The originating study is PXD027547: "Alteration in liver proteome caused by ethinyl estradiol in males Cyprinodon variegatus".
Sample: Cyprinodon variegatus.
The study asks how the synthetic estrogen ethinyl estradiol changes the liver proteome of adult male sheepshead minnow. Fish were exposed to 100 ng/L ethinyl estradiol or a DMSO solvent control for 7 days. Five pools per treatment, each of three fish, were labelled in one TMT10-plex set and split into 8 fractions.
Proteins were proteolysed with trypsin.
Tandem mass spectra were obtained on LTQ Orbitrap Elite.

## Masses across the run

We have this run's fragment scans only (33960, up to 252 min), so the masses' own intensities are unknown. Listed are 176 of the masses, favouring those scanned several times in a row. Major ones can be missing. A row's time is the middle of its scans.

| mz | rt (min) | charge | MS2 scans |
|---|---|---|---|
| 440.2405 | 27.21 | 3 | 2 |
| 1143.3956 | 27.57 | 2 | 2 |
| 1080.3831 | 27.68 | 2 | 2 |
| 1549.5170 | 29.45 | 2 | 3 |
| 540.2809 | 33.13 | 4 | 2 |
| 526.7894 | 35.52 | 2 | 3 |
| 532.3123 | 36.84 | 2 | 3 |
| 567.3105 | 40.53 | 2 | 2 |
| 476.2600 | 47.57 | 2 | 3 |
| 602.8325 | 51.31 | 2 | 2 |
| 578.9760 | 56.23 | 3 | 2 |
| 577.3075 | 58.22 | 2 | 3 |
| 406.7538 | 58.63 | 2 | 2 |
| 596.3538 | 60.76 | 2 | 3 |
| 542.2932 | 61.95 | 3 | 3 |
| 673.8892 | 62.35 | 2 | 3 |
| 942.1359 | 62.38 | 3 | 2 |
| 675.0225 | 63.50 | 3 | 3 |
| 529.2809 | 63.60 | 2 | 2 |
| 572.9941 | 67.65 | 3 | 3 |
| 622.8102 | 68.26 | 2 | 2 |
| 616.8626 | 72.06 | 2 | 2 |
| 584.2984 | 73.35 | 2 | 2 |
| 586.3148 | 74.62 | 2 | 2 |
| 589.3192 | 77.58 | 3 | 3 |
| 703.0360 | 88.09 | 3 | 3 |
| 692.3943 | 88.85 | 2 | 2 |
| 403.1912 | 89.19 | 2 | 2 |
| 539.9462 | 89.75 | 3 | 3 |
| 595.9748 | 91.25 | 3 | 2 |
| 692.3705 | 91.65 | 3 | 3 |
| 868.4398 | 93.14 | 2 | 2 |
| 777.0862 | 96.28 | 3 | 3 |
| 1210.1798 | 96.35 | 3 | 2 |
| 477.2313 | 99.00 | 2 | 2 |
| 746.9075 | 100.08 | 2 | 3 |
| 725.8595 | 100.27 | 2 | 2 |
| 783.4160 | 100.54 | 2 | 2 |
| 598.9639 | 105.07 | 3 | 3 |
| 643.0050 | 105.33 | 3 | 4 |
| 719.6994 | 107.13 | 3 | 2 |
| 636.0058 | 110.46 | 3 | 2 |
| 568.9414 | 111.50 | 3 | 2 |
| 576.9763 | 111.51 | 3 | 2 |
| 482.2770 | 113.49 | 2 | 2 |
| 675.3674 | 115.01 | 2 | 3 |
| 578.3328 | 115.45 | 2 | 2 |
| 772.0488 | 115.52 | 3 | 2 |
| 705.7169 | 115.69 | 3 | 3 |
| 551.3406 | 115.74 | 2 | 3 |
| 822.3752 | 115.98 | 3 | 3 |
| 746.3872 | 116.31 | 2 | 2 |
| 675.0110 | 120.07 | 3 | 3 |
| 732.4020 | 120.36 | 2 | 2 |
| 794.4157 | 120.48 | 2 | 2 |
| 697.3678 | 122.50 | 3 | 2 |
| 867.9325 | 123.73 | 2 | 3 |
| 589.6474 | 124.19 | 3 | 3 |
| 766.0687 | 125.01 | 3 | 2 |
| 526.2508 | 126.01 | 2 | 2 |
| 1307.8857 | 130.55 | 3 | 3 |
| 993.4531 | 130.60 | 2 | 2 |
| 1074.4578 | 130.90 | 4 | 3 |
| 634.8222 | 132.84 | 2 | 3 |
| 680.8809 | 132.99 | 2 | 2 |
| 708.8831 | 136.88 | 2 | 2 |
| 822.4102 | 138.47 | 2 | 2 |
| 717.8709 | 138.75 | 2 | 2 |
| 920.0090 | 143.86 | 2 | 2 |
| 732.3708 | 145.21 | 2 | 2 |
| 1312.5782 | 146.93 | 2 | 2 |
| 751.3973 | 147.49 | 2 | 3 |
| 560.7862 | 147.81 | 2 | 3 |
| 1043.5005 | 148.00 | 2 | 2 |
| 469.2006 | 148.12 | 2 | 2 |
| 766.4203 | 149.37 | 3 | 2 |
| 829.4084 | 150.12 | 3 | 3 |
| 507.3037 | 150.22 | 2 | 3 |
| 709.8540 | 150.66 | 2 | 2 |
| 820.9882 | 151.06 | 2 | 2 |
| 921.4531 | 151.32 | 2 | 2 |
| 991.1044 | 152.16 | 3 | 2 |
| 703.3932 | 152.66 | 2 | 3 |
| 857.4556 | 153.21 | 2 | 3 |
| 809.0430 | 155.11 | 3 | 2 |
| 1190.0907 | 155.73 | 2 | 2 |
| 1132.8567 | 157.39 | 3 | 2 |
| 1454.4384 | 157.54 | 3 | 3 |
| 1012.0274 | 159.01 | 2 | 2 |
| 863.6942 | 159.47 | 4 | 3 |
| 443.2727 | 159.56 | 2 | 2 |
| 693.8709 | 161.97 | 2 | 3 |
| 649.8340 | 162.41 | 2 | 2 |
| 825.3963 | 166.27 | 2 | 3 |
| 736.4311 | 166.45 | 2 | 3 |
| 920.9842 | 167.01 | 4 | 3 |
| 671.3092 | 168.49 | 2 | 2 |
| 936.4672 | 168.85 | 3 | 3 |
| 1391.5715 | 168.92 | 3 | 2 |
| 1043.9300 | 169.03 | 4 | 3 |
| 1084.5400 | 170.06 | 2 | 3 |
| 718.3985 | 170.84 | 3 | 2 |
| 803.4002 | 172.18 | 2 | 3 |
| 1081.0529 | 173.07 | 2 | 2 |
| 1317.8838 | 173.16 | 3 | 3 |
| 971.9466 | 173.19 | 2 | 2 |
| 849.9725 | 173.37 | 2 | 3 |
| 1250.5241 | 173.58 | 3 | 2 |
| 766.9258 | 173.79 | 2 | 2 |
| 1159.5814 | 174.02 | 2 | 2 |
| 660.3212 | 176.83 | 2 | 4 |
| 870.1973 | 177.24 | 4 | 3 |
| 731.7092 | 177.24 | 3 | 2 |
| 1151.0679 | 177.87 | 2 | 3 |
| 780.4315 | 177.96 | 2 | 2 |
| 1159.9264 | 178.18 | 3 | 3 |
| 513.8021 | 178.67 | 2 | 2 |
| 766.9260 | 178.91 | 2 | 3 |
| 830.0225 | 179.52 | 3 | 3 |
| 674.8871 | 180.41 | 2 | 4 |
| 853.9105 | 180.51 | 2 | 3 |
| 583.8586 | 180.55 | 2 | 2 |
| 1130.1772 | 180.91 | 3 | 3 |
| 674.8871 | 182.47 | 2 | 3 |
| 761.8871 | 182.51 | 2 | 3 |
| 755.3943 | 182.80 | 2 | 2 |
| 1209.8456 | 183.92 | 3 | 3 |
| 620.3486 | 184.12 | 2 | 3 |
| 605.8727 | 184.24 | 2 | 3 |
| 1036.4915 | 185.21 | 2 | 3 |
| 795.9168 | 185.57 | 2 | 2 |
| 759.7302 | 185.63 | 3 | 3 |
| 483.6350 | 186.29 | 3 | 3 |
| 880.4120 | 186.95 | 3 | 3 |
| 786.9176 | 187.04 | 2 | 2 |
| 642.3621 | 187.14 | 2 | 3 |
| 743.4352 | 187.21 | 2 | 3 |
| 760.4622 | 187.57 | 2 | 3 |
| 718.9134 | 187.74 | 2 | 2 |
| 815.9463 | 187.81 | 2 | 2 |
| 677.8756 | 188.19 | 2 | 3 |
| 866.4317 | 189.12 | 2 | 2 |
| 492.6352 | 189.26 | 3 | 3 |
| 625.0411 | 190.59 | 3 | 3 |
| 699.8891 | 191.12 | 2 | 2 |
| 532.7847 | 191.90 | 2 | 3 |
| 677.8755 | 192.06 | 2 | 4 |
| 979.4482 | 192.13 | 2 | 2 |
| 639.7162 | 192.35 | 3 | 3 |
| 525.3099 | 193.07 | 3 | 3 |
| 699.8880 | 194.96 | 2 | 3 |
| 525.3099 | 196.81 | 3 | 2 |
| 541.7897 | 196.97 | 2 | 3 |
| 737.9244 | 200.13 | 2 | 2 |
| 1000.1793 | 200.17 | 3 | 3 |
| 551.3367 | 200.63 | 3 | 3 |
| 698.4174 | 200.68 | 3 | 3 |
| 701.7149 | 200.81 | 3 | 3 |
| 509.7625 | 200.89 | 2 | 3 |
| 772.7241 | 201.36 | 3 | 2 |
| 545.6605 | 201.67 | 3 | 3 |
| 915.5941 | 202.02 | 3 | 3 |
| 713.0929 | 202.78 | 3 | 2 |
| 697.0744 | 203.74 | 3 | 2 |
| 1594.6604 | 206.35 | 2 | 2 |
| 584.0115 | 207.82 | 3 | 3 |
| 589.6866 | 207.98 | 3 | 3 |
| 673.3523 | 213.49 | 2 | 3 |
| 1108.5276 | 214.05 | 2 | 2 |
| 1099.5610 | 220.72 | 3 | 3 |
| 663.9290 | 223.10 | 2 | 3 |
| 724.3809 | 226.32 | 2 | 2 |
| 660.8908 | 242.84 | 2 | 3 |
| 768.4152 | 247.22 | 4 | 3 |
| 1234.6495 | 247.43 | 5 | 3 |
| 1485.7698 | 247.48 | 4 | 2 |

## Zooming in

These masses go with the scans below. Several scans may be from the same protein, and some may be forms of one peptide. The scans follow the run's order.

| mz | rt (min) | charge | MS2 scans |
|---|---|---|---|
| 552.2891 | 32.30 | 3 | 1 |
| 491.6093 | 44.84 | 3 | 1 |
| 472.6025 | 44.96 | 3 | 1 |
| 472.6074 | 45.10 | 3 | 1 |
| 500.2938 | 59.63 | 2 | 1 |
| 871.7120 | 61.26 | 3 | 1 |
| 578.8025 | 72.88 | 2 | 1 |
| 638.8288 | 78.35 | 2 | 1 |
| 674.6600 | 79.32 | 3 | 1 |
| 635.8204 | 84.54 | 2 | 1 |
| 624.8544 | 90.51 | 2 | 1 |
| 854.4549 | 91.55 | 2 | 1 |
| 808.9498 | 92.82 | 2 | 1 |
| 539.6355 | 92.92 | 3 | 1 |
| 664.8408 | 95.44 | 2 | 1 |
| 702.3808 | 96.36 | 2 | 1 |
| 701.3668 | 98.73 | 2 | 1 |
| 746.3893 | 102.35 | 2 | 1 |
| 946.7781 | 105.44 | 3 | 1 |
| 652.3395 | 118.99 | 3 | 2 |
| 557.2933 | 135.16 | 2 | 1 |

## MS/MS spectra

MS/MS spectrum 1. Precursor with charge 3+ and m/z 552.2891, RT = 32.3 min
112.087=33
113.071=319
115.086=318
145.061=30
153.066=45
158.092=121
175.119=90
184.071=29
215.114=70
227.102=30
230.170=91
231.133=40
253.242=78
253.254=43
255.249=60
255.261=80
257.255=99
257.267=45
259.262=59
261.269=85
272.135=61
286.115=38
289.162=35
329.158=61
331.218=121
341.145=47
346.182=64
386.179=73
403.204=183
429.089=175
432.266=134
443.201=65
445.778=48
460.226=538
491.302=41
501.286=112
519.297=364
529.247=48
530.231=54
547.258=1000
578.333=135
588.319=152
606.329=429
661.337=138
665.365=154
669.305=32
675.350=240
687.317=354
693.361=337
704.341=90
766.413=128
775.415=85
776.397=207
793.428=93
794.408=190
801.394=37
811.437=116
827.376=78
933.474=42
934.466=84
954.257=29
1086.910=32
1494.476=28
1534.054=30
ID: [TMT6plex]-TTSSSTRRSGGGGGR via the M+2 peak 90%
Source protein: Keratin, type II cytoskeletal 1 (KRT1, P04264, Homo sapiens) (or a close relative), a common contaminant
Peak annotations: 112.087 is immonium R-NH3; 145.061 is SG internal; 158.092 is y1-NH3; 175.119 is y1; 215.114 is y2-NH3; 230.170 is intact tag; 272.135 is y3-NH3; 289.162 is y3; 329.158 is y4-NH3; 331.218 is b1; 346.182 is y4; 386.179 is y5-NH3; 403.204 is y5; 432.266 is b2; 443.201 is y6-NH3; 460.226 is y6; 491.302 is a3; 501.286 is b3-H2O; 519.297 is b3; 529.247 is y7-H2O; 530.231 is y7-NH3; 547.258 is y7; 578.333 is a4; 588.319 is b4-H2O; 606.329 is b4; 665.365 is a5; 675.350 is b5-H2O; 693.361 is b5; 766.413 is a6; 776.397 is b6-H2O; 794.408 is b6

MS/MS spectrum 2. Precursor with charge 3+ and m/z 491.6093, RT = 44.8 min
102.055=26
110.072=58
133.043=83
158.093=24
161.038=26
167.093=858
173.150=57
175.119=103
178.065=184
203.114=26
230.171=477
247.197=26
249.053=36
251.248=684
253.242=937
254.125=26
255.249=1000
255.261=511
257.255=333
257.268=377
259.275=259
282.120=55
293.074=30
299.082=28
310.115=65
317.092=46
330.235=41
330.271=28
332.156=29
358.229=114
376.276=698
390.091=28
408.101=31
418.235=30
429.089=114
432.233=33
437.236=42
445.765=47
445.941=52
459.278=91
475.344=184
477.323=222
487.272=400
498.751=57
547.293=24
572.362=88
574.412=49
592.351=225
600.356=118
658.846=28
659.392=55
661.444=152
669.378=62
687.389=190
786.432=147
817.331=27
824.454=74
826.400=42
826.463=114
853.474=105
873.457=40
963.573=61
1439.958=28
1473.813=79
ID: [TMT6plex]-QEISH[Carbamidomethyl]DTK[TMT6plex] 75%
Source protein: NADH-cytochrome b5 reductase (A0A3Q2EK63), if the peptide is right
Peak annotations: 102.055 is immonium E; 110.072 is immonium H; 230.171 is intact tag; 330.235 is a1; 358.229 is b1; 376.276 is y1; 432.233 is b5-H2O²⁺; 437.236 is y5²⁺; 459.278 is a2; 477.323 is y2; 487.272 is b2; 498.751 is b6²⁺; 572.362 is a3; 592.351 is y3; 600.356 is b3; 659.392 is a4; 669.378 is b4-H2O; 687.389 is b4; 786.432 is y4; 873.457 is y5

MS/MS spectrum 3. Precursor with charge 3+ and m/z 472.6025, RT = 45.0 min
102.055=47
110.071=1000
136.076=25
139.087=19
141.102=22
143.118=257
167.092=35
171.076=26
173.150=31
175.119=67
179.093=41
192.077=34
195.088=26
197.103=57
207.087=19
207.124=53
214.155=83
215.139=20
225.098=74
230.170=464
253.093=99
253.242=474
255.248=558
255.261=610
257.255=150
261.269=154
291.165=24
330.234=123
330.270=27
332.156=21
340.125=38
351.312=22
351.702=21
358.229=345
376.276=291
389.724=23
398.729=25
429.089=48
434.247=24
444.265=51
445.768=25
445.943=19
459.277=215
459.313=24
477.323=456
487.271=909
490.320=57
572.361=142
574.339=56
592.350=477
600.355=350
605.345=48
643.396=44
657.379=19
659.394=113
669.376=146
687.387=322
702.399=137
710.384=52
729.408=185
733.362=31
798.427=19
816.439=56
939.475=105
ID: [TMT6plex]-QEISHDTK[TMT6plex] 99%
Source protein: NADH-cytochrome b5 reductase (A0A3Q2EK63)
Peak annotations: 102.055 is immonium E; 110.071 is immonium H; 197.103 is SH-CO internal; 207.087 is SH-H2O internal; 225.098 is SH internal; 230.170 is intact tag; 253.093 is HD internal; 330.234 is a1; 340.125 is SHD internal; 358.229 is b1; 376.276 is y1; 459.277 is a2; 459.313 is y2-H2O; 477.323 is y2; 487.271 is b2; 572.361 is a3; 574.339 is y3-H2O; 592.350 is y3; 600.355 is b3; 659.394 is a4; 669.376 is b4-H2O; 687.387 is b4; 729.408 is y4; 798.427 is y5-H2O; 816.439 is y5; 939.475 is b6

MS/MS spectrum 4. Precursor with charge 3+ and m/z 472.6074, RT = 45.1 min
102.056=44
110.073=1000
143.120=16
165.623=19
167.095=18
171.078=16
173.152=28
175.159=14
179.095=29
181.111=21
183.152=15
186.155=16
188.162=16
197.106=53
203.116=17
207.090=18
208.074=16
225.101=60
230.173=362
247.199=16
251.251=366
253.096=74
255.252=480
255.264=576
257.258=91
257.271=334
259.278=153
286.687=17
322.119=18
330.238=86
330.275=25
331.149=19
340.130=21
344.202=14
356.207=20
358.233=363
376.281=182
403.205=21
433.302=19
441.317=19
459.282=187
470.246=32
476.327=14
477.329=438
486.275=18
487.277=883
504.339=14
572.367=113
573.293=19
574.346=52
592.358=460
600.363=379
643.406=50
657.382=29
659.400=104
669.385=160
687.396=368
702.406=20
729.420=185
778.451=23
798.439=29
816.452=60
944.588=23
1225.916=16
Same precursor as scan 3 and at about the same time. The peaks in common include scan 3's b2, b3, b4, y1, y2, y3, y4 and y5.
ID: [TMT6plex]-QEISHDTK[TMT6plex] 90%
Source protein: NADH-cytochrome b5 reductase (A0A3Q2EK63)
Peak annotations: 102.056 is immonium E; 110.073 is immonium H; 197.106 is SH-CO internal; 207.090 is SH-H2O internal; 225.101 is SH internal; 230.173 is intact tag; 253.096 is HD internal; 322.119 is SHD-H2O internal; 330.238 is a1; 340.130 is SHD internal; 356.207 is y4-H2O²⁺; 358.233 is b1; 376.281 is y1; 459.282 is a2; 470.246 is b6²⁺; 477.329 is y2; 487.277 is b2; 572.367 is a3; 574.346 is y3-H2O; 592.358 is y3; 600.363 is b3; 659.400 is a4; 669.385 is b4-H2O; 687.396 is b4; 729.420 is y4; 798.439 is y5-H2O; 816.452 is y5

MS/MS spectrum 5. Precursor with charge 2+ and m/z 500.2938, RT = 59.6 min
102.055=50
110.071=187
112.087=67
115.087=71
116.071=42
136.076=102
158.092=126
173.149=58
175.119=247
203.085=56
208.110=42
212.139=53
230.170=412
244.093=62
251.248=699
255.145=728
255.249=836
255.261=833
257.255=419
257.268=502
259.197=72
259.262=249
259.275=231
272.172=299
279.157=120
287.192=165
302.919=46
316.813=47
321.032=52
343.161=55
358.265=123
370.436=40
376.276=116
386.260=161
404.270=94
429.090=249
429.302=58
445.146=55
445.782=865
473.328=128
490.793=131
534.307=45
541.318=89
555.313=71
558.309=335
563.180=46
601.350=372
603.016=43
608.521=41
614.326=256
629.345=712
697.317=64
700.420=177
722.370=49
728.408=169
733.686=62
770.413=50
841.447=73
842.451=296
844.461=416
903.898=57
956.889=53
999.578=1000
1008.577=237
ID: [TMT6plex]-GVN[Deamidated]GAVPR 90%
Source protein: Solute carrier family 25 member 34 (A0A3Q2DYD2)
Peak annotations: 112.087 is immonium R-NH3; 158.092 is y1-NH3; 175.119 is y1; 230.170 is intact tag; 244.093 is N[Deamidated]GA internal; 255.145 is y2-NH3; 259.197 is a1; 272.172 is y2; 287.192 is b1; 343.161 is VN[Deamidated]GA internal; 358.265 is a2; 386.260 is b2; 558.309 is b4; 601.350 is a5; 614.326 is y6; 629.345 is b5; 700.420 is a6; 728.408 is b6; 999.578 is parent

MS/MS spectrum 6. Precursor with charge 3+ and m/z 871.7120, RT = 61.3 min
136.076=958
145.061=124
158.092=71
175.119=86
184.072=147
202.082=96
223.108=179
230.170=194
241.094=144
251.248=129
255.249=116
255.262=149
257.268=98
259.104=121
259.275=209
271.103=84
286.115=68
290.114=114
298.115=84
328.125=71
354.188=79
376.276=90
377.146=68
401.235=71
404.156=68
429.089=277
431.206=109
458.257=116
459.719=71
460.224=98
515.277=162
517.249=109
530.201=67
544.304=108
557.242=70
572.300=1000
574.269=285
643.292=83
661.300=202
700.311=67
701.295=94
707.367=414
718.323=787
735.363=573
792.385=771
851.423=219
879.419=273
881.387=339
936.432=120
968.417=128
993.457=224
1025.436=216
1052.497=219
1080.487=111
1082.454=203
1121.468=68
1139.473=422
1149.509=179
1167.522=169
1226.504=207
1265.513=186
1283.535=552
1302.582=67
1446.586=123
ID: [TMT6plex]-GGGGGGYGSGGSSYGSGGGSYGSGGGGGGGR 99%
Source protein: Keratin, type II cytoskeletal 1 (KRT1, P04264, Homo sapiens) (or a close relative), a common contaminant
Peak annotations: 136.076 is immonium Y; 145.061 is GS internal; 158.092 is y1-NH3; 175.119 is y1; 184.072 is GSG-H2O internal; 202.082 is GSG internal; 230.170 is intact tag; 259.104 is GSGG internal; 401.235 is b3; 458.257 is b4; 460.224 is y6; 515.277 is b5; 517.249 is y7; 544.304 is a6; 557.242 is y8-NH3; 572.300 is b6; 574.269 is y8; 643.292 is y9-H2O; 661.300 is y9; 700.311 is y10-H2O; 701.295 is y10-NH3; 707.367 is a7; 718.323 is y10; 735.363 is b7; 792.385 is b8; 851.423 is a9; 879.419 is b9; 881.387 is y11; 936.432 is b10; 968.417 is y12; 993.457 is b11; 1025.436 is y13; 1052.497 is a12; 1080.487 is b12; 1082.454 is y14; 1121.468 is y15-H2O; 1139.473 is y15; 1149.509 is b13-H2O; 1167.522 is b13; 1226.504 is y16; 1265.513 is y17-H2O; 1283.535 is y17; 1446.586 is y18

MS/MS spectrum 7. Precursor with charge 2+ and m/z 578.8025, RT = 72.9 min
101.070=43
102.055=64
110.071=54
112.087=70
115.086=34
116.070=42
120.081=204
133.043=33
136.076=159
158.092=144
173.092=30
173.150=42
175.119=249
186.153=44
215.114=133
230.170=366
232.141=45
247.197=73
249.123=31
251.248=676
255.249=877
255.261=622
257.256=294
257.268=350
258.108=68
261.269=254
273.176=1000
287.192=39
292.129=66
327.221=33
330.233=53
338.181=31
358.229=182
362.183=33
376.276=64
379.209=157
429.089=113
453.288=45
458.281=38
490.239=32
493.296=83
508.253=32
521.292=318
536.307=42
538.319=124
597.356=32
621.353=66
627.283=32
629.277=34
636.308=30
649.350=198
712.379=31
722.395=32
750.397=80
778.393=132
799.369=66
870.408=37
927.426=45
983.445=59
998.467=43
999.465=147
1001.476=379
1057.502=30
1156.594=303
ID: [TMT6plex]-GAYQEFGR 99%
Source protein: Galactokinase (A0A3Q2GA27)
Peak annotations: 101.070 is immonium Q; 102.055 is immonium E; 112.087 is immonium R-NH3; 120.081 is immonium F; 136.076 is immonium Y; 158.092 is y1-NH3; 175.119 is y1; 215.114 is y2-NH3; 230.170 is intact tag; 232.141 is y2; 287.192 is b1; 330.233 is a2; 358.229 is b2; 362.183 is y3-NH3; 379.209 is y3; 490.239 is y4-H2O; 493.296 is a3; 508.253 is y4; 521.292 is b3; 621.353 is a4; 636.308 is y5; 649.350 is b4; 750.397 is a5; 778.393 is b5; 799.369 is y6; 870.408 is y7; 1156.594 is parent

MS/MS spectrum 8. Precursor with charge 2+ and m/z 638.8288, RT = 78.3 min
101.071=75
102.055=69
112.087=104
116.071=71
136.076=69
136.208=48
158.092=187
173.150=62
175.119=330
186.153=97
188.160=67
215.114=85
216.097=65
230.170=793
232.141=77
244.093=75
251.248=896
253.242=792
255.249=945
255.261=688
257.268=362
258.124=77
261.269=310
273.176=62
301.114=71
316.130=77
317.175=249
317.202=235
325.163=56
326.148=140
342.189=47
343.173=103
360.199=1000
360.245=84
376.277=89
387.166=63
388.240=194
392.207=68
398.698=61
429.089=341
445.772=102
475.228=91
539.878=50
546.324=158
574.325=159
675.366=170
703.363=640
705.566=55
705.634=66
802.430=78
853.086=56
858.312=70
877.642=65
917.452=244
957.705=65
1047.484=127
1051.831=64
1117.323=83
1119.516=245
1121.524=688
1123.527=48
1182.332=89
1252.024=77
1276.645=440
ID: [TMT6plex]-SAWEVDQGR 99%
Source protein: Acyl-CoA dehydrogenase medium chain (A0A3Q2EBZ6)
Peak annotations: 101.071 is immonium Q; 102.055 is immonium E; 112.087 is immonium R-NH3; 158.092 is y1-NH3; 175.119 is y1; 215.114 is y2-NH3; 230.170 is intact tag; 232.141 is y2; 301.114 is DQG internal; 317.202 is b1; 342.189 is y3-H2O; 343.173 is y3-NH3; 360.199 is y3; 360.245 is a2; 387.166 is AWE internal; 388.240 is b2; 475.228 is y4; 546.324 is a3; 574.325 is b3; 675.366 is a4; 703.363 is b4; 802.430 is b5; 917.452 is b6; 1276.645 is parent

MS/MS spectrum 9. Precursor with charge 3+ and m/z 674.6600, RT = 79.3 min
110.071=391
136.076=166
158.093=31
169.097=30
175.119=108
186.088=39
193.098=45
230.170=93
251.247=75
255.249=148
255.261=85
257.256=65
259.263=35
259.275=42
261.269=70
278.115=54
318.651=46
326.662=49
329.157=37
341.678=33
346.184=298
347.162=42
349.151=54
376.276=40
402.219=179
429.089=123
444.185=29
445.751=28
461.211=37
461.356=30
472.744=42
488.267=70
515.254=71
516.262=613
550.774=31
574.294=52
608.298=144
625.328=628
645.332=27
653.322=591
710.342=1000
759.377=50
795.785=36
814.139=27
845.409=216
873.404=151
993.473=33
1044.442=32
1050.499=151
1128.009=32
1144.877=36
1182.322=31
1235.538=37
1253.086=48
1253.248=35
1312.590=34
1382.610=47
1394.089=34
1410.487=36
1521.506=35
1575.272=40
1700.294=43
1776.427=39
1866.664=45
ID: [TMT6plex]-GDNHGYVGAYNAIDGNR 99%
Source protein: Si:ch211-215k15.4 (A0A3Q2DAT1)
Peak annotations: 110.071 is immonium H; 136.076 is immonium Y; 158.093 is y1-NH3; 175.119 is y1; 186.088 is NA internal; 230.170 is intact tag; 278.115 is YN internal; 318.651 is b4-NH3²⁺; 329.157 is y3-NH3; 346.184 is y3; 347.162 is b5-NH3²⁺; 349.151 is AYN internal; 402.219 is b2; 444.185 is y4-NH3; 461.211 is y4; 488.267 is a3; 515.254 is b8²⁺; 516.262 is b3; 550.774 is b9²⁺; 574.294 is y5; 625.328 is a4; 645.332 is y6; 653.322 is b4; 710.342 is b5; 759.377 is y7; 845.409 is a6; 873.404 is b6; 993.473 is y9; 1050.499 is y10

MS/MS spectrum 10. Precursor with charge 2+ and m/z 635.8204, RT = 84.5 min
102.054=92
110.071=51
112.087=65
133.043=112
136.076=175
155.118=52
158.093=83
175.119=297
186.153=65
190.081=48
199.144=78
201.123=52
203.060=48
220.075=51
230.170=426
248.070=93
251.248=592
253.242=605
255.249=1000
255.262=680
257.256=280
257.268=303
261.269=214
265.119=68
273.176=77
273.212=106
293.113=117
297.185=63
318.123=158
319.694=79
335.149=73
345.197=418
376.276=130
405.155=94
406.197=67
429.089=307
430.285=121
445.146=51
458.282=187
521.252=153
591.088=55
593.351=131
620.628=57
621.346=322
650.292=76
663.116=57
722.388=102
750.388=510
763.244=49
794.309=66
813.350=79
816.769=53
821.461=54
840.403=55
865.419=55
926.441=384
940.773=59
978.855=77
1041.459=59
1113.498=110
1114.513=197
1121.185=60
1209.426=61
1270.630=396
ID: [TMT6plex]-DLYEVSC[Carbamidomethyl]R 99%
Source protein: Galactokinase (A0A3Q2GA27)
Peak annotations: 102.054 is immonium E; 112.087 is immonium R-NH3; 133.043 is immonium C(cam); 136.076 is immonium Y; 158.093 is y1-NH3; 175.119 is y1; 230.170 is intact tag; 318.123 is y2-NH3; 335.149 is y2; 345.197 is b1; 405.155 is y3-NH3; 406.197 is LYE internal; 430.285 is a2; 458.282 is b2; 521.252 is y4; 593.351 is a3; 621.346 is b3; 650.292 is y5; 722.388 is a4; 750.388 is b4; 813.350 is y6; 926.441 is y7; 1270.630 is parent

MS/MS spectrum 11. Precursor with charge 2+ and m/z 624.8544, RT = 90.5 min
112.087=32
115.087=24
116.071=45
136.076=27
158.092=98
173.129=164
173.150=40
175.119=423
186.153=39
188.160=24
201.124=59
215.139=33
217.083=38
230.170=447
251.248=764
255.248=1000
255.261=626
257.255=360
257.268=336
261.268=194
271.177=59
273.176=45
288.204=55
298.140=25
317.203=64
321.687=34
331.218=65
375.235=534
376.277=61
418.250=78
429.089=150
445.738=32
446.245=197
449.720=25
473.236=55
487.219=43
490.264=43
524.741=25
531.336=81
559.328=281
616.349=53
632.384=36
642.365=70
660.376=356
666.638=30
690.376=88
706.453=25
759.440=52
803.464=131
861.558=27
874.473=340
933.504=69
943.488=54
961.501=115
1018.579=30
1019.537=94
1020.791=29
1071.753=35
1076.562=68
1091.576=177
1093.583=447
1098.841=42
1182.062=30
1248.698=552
ID: [TMT6plex]-SELTVDSIR 99%
Source protein: Glucose-6-phosphate 1-dehydrogenase (A0A3Q2D628)
Peak annotations: 112.087 is immonium R-NH3; 158.092 is y1-NH3; 175.119 is y1; 230.170 is intact tag; 271.177 is y2-NH3; 288.204 is y2; 317.203 is b1; 375.235 is y3; 418.250 is a2; 446.245 is b2; 473.236 is y4-NH3; 490.264 is y4; 531.336 is a3; 559.328 is b3; 632.384 is a4; 642.365 is b4-H2O; 660.376 is b4; 690.376 is y6; 759.440 is b5; 803.464 is y7; 874.473 is b6; 933.504 is a7; 943.488 is b7-H2O; 961.501 is b7; 1248.698 is parent

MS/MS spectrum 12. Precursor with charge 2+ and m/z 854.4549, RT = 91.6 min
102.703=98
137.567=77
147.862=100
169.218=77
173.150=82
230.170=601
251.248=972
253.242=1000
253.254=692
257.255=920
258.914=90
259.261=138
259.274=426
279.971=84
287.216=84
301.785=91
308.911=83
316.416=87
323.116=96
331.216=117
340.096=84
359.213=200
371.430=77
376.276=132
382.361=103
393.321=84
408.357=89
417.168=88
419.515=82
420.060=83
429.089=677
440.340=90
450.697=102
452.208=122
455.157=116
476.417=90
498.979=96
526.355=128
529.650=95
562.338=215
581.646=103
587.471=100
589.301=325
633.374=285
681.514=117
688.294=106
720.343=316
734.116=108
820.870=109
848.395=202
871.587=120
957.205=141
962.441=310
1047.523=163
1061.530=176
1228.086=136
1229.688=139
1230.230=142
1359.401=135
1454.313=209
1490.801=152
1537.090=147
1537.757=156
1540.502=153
ID: [TMT6plex]-ETEMQNIAGEK[TMT6plex] 95%
Source protein: Fatty acid-binding protein, liver-type (A0A3Q2DFZ8)
Peak annotations: 230.170 is intact tag; 331.216 is a1; 359.213 is b1; 376.276 is y1; 562.338 is y3; 589.301 is b3; 633.374 is y4; 720.343 is b4; 848.395 is b5; 962.441 is b6

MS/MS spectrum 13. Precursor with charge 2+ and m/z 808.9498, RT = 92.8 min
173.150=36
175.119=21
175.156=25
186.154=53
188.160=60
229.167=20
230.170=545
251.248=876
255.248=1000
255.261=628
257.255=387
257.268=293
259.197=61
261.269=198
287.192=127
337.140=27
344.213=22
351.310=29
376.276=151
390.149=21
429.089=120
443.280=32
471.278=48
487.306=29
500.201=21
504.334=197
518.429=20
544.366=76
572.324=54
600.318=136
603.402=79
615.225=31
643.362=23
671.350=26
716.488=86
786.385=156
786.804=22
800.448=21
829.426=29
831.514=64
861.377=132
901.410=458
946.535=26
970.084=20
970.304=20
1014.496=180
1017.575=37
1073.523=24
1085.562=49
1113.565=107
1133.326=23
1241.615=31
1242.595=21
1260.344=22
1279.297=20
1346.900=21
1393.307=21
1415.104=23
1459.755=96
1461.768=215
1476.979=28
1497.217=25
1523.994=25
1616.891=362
ID: [TMT6plex]-GPSEADDLVQK[TMT6plex] 99%
Source protein: Glucose-6-phosphate 1-dehydrogenase (A0A3Q2D628)
Peak annotations: 230.170 is intact tag; 259.197 is a1; 287.192 is b1; 376.276 is y1; 443.280 is a3; 471.278 is b3; 487.306 is y2-NH3; 500.201 is PSEAD internal; 504.334 is y2; 572.324 is a4; 600.318 is b4; 603.402 is y3; 615.225 is PSEADD internal; 643.362 is a5; 671.350 is b5; 716.488 is y4; 786.385 is b6; 831.514 is y5; 901.410 is b7; 946.535 is y6; 1014.496 is b8; 1017.575 is y7; 1085.562 is a9; 1113.565 is b9; 1241.615 is b10; 1616.891 is parent

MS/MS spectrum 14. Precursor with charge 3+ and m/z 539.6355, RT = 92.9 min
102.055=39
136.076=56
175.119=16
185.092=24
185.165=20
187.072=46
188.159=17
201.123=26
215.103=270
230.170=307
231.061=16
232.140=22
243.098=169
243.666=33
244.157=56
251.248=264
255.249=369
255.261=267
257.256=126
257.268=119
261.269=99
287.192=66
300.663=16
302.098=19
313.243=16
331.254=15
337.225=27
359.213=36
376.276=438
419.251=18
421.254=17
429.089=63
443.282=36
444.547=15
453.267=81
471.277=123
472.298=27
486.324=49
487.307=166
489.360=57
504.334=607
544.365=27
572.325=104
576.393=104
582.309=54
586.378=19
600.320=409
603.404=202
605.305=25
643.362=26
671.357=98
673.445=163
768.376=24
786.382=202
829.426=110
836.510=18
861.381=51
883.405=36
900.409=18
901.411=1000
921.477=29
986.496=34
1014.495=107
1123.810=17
The same neutral mass as scan 13, at another charge and at about the same time. Recurring here: scan 13's b4, b5, b6, b7, b8, y1, y2 and y3.
ID: [TMT6plex]-GPSEADDLVQK[TMT6plex] 99%
Source protein: Glucose-6-phosphate 1-dehydrogenase (A0A3Q2D628)
Peak annotations: 102.055 is immonium E; 185.092 is PS internal; 187.072 is AD internal; 230.170 is intact tag; 231.061 is DD internal; 244.157 is y2-NH3²⁺; 287.192 is b1; 302.098 is ADD internal; 376.276 is y1; 443.282 is a3; 453.267 is b3-H2O; 471.277 is b3; 486.324 is y2-H2O; 487.307 is y2-NH3; 504.334 is y2; 572.325 is a4; 582.309 is b4-H2O; 586.378 is y3-NH3; 600.320 is b4; 603.404 is y3; 643.362 is a5; 671.357 is b5; 768.376 is b6-H2O; 786.382 is b6; 883.405 is b7-H2O; 901.411 is b7; 986.496 is a8; 1014.495 is b8

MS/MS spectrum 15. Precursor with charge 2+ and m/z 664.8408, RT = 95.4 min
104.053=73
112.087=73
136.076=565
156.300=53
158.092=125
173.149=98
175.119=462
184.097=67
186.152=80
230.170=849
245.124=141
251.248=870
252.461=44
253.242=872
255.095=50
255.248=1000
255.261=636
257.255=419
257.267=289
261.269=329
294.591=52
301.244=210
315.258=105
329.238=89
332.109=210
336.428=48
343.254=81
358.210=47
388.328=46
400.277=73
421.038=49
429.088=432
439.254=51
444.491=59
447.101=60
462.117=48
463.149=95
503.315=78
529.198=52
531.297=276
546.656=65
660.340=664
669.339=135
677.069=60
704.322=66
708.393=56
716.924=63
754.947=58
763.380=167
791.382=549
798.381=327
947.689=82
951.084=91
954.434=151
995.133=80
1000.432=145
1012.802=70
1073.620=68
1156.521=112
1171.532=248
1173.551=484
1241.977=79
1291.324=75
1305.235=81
ID: [TMT6plex]-VSDEMYLSR 99%
Source protein: Carnitine O-acetyltransferase (A0A3Q2E176)
Peak annotations: 104.053 is immonium M; 112.087 is immonium R-NH3; 136.076 is immonium Y; 158.092 is y1-NH3; 175.119 is y1; 230.170 is intact tag; 245.124 is y2-NH3; 301.244 is a1; 329.238 is b1; 332.109 is SDE internal; 358.210 is y3-NH3; 463.149 is SDEM internal; 531.297 is b3; 660.340 is b4; 669.339 is y5; 763.380 is a5; 791.382 is b5; 798.381 is y6; 1000.432 is y8

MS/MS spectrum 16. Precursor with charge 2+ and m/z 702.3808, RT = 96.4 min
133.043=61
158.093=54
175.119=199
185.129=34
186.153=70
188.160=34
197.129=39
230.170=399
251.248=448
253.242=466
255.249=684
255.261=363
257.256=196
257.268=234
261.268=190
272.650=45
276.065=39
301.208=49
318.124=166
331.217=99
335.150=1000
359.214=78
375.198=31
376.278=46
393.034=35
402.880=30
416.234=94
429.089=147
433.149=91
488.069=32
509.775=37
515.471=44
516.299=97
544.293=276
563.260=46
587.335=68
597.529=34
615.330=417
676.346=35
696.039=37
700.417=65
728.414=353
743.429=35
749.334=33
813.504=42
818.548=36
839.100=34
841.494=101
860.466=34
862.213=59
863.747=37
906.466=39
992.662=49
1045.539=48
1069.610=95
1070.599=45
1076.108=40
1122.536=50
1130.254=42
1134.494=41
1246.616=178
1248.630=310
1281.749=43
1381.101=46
ID: [TMT6plex]-EGQALLIDC[Carbamidomethyl]R 99%
Source protein: Galactokinase (A0A3Q2GA27)
Peak annotations: 133.043 is immonium C(cam); 158.093 is y1-NH3; 175.119 is y1; 230.170 is intact tag; 318.124 is y2-NH3; 331.217 is a1; 335.150 is y2; 359.214 is b1; 416.234 is b2; 433.149 is y3-NH3; 516.299 is a3; 544.293 is b3; 563.260 is y4; 587.335 is a4; 615.330 is b4; 676.346 is y5; 700.417 is a5; 728.414 is b5; 813.504 is a6; 841.494 is b6; 860.466 is y7; 1045.539 is y9; 1069.610 is b8

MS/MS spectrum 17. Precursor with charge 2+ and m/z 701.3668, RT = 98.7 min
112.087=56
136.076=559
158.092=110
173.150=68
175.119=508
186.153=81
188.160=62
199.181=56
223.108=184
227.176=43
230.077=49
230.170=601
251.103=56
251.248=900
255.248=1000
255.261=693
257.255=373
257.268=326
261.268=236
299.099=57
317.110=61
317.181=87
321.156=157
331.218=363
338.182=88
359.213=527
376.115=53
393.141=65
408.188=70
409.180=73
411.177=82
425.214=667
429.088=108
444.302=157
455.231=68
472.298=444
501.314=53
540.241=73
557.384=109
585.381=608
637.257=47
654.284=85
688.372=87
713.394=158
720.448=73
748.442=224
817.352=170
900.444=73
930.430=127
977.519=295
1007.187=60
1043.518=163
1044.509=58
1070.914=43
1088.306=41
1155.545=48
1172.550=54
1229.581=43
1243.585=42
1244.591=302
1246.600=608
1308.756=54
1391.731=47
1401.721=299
ID: [TMT6plex]-ELLYNDSYR 99%
Source protein: UDP-glucuronosyltransferase (A0A3Q2DZR8)
Peak annotations: 112.087 is immonium R-NH3; 136.076 is immonium Y; 158.092 is y1-NH3; 175.119 is y1; 199.181 is LL-CO internal; 223.108 is SY-CO internal; 227.176 is LL internal; 230.077 is ND internal; 230.170 is intact tag; 251.103 is SY internal; 299.099 is NDS-H2O internal; 317.110 is NDS internal; 321.156 is y2-NH3; 331.218 is a1; 338.182 is y2; 359.213 is b1; 393.141 is YND internal; 408.188 is y3-NH3; 409.180 is y6²⁺; 425.214 is y3; 444.302 is a2; 472.298 is b2; 540.241 is y4; 557.384 is a3; 585.381 is b3; 637.257 is y5-NH3; 654.284 is y5; 720.448 is a4; 748.442 is b4; 817.352 is y6; 930.430 is y7; 977.519 is b6; 1043.518 is y8; 1401.721 is parent

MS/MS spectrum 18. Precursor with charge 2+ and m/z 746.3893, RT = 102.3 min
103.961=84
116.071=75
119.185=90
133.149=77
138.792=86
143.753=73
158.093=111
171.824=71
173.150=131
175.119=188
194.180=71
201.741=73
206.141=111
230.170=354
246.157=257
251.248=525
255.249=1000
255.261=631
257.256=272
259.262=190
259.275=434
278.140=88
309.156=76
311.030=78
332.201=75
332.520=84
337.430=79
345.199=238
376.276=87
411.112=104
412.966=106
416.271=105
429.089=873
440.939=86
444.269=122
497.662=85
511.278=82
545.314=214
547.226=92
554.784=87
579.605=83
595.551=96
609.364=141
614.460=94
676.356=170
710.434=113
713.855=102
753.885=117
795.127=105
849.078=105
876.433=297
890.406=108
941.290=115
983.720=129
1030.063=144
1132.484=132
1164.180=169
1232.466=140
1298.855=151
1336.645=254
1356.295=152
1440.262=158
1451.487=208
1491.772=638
ID: [TMT6plex]-DVTMAELQEAR 90%
Source protein: Galactokinase (A0A3Q2GA27)
Peak annotations: 158.093 is y1-NH3; 175.119 is y1; 230.170 is intact tag; 246.157 is y2; 345.199 is b1; 416.271 is a2; 444.269 is b2; 545.314 is b3; 676.356 is b4; 876.433 is b6; 1491.772 is parent

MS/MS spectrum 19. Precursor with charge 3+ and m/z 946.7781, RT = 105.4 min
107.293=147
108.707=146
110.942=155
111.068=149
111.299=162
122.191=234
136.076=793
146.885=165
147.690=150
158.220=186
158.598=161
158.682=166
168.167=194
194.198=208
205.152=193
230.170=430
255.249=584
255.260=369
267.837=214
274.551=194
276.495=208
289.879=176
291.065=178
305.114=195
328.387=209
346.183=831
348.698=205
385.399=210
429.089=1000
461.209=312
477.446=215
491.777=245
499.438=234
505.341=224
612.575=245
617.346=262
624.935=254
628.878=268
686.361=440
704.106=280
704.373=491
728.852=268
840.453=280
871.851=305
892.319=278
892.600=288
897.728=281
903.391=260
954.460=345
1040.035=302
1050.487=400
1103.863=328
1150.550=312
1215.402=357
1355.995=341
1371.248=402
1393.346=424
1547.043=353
ID: [TMT6plex]-ATQSSYSTGDNQGYVGAYNAIDGNR 90%
Source protein: a variant or close relative of Si:ch211-215k15.4 (A0A3Q2DAT1)
Peak annotations: 136.076 is immonium Y; 230.170 is intact tag; 346.183 is y3; 461.209 is y4; 617.346 is b4; 686.361 is b5-H2O; 704.373 is b5; 954.460 is b7; 1050.487 is y10

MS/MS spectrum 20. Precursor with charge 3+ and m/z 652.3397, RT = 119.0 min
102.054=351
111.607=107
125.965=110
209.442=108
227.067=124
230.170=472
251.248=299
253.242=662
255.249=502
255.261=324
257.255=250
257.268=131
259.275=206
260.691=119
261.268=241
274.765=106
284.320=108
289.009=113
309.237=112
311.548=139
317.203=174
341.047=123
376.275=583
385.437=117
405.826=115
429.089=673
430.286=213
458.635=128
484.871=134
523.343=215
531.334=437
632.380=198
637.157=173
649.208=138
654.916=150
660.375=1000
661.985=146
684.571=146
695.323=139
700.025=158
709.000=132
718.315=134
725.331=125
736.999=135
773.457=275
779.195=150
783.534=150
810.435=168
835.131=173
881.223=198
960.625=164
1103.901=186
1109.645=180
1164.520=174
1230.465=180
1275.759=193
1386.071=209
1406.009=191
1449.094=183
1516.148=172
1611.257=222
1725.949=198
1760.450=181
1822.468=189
ID: [TMT6plex]-SITEIEEN[Deamidated]GDNFK[TMT6plex] 80% / [TMT6plex]-SITEIEENGDN[Deamidated]FK[TMT6plex] 10%
Source protein: Fatty acid-binding protein, liver-type (A0A3Q2DFZ8)
Peak annotations for the leading candidate: 102.054 is immonium E; 230.170 is intact tag; 317.203 is b1; 376.275 is y1; 430.286 is b2; 523.343 is y2; 531.334 is b3; 632.380 is a4; 660.375 is b4; 773.457 is b5

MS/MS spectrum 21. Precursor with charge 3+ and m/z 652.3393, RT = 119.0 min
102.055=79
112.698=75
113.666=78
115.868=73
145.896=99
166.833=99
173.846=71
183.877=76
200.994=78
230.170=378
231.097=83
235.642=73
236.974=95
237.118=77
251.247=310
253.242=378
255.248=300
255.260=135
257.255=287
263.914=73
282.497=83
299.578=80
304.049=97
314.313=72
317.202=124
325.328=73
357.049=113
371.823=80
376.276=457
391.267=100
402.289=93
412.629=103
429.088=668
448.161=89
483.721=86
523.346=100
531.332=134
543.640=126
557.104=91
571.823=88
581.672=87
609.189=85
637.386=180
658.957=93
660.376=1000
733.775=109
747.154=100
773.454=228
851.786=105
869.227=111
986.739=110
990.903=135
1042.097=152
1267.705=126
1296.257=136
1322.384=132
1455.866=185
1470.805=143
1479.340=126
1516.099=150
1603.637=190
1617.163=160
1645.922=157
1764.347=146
ID: [TMT6plex]-SITEIEEN[Deamidated]GDNFK[TMT6plex] 90%
Source protein: Fatty acid-binding protein, liver-type (A0A3Q2DFZ8)
Peak annotations: 102.055 is immonium E; 230.170 is intact tag; 317.202 is b1; 376.276 is y1; 402.289 is a2; 523.346 is y2; 531.332 is b3; 637.386 is y3; 660.376 is b4; 773.454 is b5

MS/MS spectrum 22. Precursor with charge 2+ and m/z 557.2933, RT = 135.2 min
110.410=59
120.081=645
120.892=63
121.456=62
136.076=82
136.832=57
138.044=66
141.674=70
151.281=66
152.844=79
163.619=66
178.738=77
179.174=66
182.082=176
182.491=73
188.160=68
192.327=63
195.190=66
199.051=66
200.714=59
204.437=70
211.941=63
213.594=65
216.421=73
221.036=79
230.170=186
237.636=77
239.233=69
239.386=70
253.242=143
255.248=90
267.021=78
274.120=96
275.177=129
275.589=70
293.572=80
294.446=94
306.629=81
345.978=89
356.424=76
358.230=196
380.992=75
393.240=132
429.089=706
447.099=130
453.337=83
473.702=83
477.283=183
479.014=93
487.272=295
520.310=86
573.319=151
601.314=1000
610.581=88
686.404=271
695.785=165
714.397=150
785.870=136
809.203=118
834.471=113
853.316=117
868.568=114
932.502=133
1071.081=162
ID: [TMT6plex]-QENIFAY 90%
Source protein: NADH-cytochrome b5 reductase (A0A3Q2EK63)
Peak annotations: 120.081 is immonium F; 136.076 is immonium Y; 182.082 is y1; 230.170 is intact tag; 358.230 is b1; 487.272 is b2; 573.319 is a3; 601.314 is b3; 686.404 is a4; 714.397 is b4; 932.502 is b6

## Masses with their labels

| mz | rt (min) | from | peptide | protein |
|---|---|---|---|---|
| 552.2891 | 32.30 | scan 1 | [TMT6plex]-TTSSSTRRSGGGGGR via the M+2 peak | KRT1 of Homo sapiens (or a close relative), a contaminant |
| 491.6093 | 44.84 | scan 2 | [TMT6plex]-QEISH[Carbamidomethyl]DTK[TMT6plex] (uncertain) | NADH-cytochrome b5 reductase (A0A3Q2EK63), if the peptide is right |
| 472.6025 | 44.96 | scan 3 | [TMT6plex]-QEISHDTK[TMT6plex] | NADH-cytochrome b5 reductase (A0A3Q2EK63) |
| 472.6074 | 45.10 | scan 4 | [TMT6plex]-QEISHDTK[TMT6plex] | NADH-cytochrome b5 reductase (A0A3Q2EK63) |
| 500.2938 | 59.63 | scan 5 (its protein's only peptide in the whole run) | [TMT6plex]-GVN[Deamidated]GAVPR | Solute carrier family 25 member 34 (A0A3Q2DYD2) (rests on one peptide) |
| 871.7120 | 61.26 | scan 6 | [TMT6plex]-GGGGGGYGSGGSSYGSGGGSYGSGGGGGGGR | KRT1 of Homo sapiens (or a close relative), a contaminant |
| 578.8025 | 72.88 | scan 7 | [TMT6plex]-GAYQEFGR | Galactokinase (A0A3Q2GA27) |
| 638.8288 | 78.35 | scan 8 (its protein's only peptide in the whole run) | [TMT6plex]-SAWEVDQGR | Acyl-CoA dehydrogenase medium chain (A0A3Q2EBZ6) (rests on one peptide) |
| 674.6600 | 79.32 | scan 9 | [TMT6plex]-GDNHGYVGAYNAIDGNR | Si:ch211-215k15.4 (A0A3Q2DAT1) |
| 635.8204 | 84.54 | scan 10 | [TMT6plex]-DLYEVSC[Carbamidomethyl]R | Galactokinase (A0A3Q2GA27) |
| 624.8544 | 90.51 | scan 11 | [TMT6plex]-SELTVDSIR | Glucose-6-phosphate 1-dehydrogenase (A0A3Q2D628) |
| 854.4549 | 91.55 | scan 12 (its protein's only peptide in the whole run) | [TMT6plex]-ETEMQNIAGEK[TMT6plex] | Fatty acid-binding protein, liver-type (A0A3Q2DFZ8) (rests on one peptide) |
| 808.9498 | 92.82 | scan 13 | [TMT6plex]-GPSEADDLVQK[TMT6plex] | Glucose-6-phosphate 1-dehydrogenase (A0A3Q2D628) |
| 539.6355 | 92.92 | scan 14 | [TMT6plex]-GPSEADDLVQK[TMT6plex] | Glucose-6-phosphate 1-dehydrogenase (A0A3Q2D628) |
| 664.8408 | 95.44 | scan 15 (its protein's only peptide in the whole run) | [TMT6plex]-VSDEMYLSR | Carnitine O-acetyltransferase (A0A3Q2E176) (rests on one peptide) |
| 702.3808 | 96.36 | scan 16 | [TMT6plex]-EGQALLIDC[Carbamidomethyl]R | Galactokinase (A0A3Q2GA27) |
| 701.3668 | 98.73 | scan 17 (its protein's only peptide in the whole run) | [TMT6plex]-ELLYNDSYR | UDP-glucuronosyltransferase (A0A3Q2DZR8) (rests on one peptide) |
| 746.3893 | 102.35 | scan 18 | [TMT6plex]-DVTMAELQEAR | Galactokinase (A0A3Q2GA27) |
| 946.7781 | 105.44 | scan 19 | [TMT6plex]-ATQSSYSTGDNQGYVGAYNAIDGNR | a variant or close relative of Si:ch211-215k15.4 (A0A3Q2DAT1) |
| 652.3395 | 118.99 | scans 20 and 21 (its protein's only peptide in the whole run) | [TMT6plex]-SITEIEEN[Deamidated]GDNFK[TMT6plex] | Fatty acid-binding protein, liver-type (A0A3Q2DFZ8) (rests on one peptide) |
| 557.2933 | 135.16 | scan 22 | [TMT6plex]-QENIFAY | NADH-cytochrome b5 reductase (A0A3Q2EK63) |

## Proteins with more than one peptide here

- Scans 1 and 6: 2 peptides of Keratin, type II cytoskeletal 1 (KRT1, P04264, Homo sapiens), a common contaminant. These scans cover residues 31-45 and 519-549 of its 644 residues.
- Scans 3, 4 and 22: 2 peptides of NADH-cytochrome b5 reductase (A0A3Q2EK63). These scans cover residues 54-61 and 298-304 of its 304 residues. Scan 2 may belong here too.
- Scans 7, 10, 16 and 18: 4 peptides of Galactokinase (A0A3Q2GA27). These scans cover residues 196-205, 258-268, 299-306 and 317-324 of its 394 residues.
- Scans 9 and 19: 2 peptides of Si:ch211-215k15.4 (A0A3Q2DAT1) or of its close relatives.
- Scans 11, 13 and 14: 2 peptides of Glucose-6-phosphate 1-dehydrogenase (A0A3Q2D628). These scans cover residues 71-79 and 486-496 of its 513 residues.
- Scans 12, 20 and 21: 2 peptides of Fatty acid-binding protein, liver-type (A0A3Q2DFZ8). These scans cover residues 37-49 and 68-78 of its 127 residues.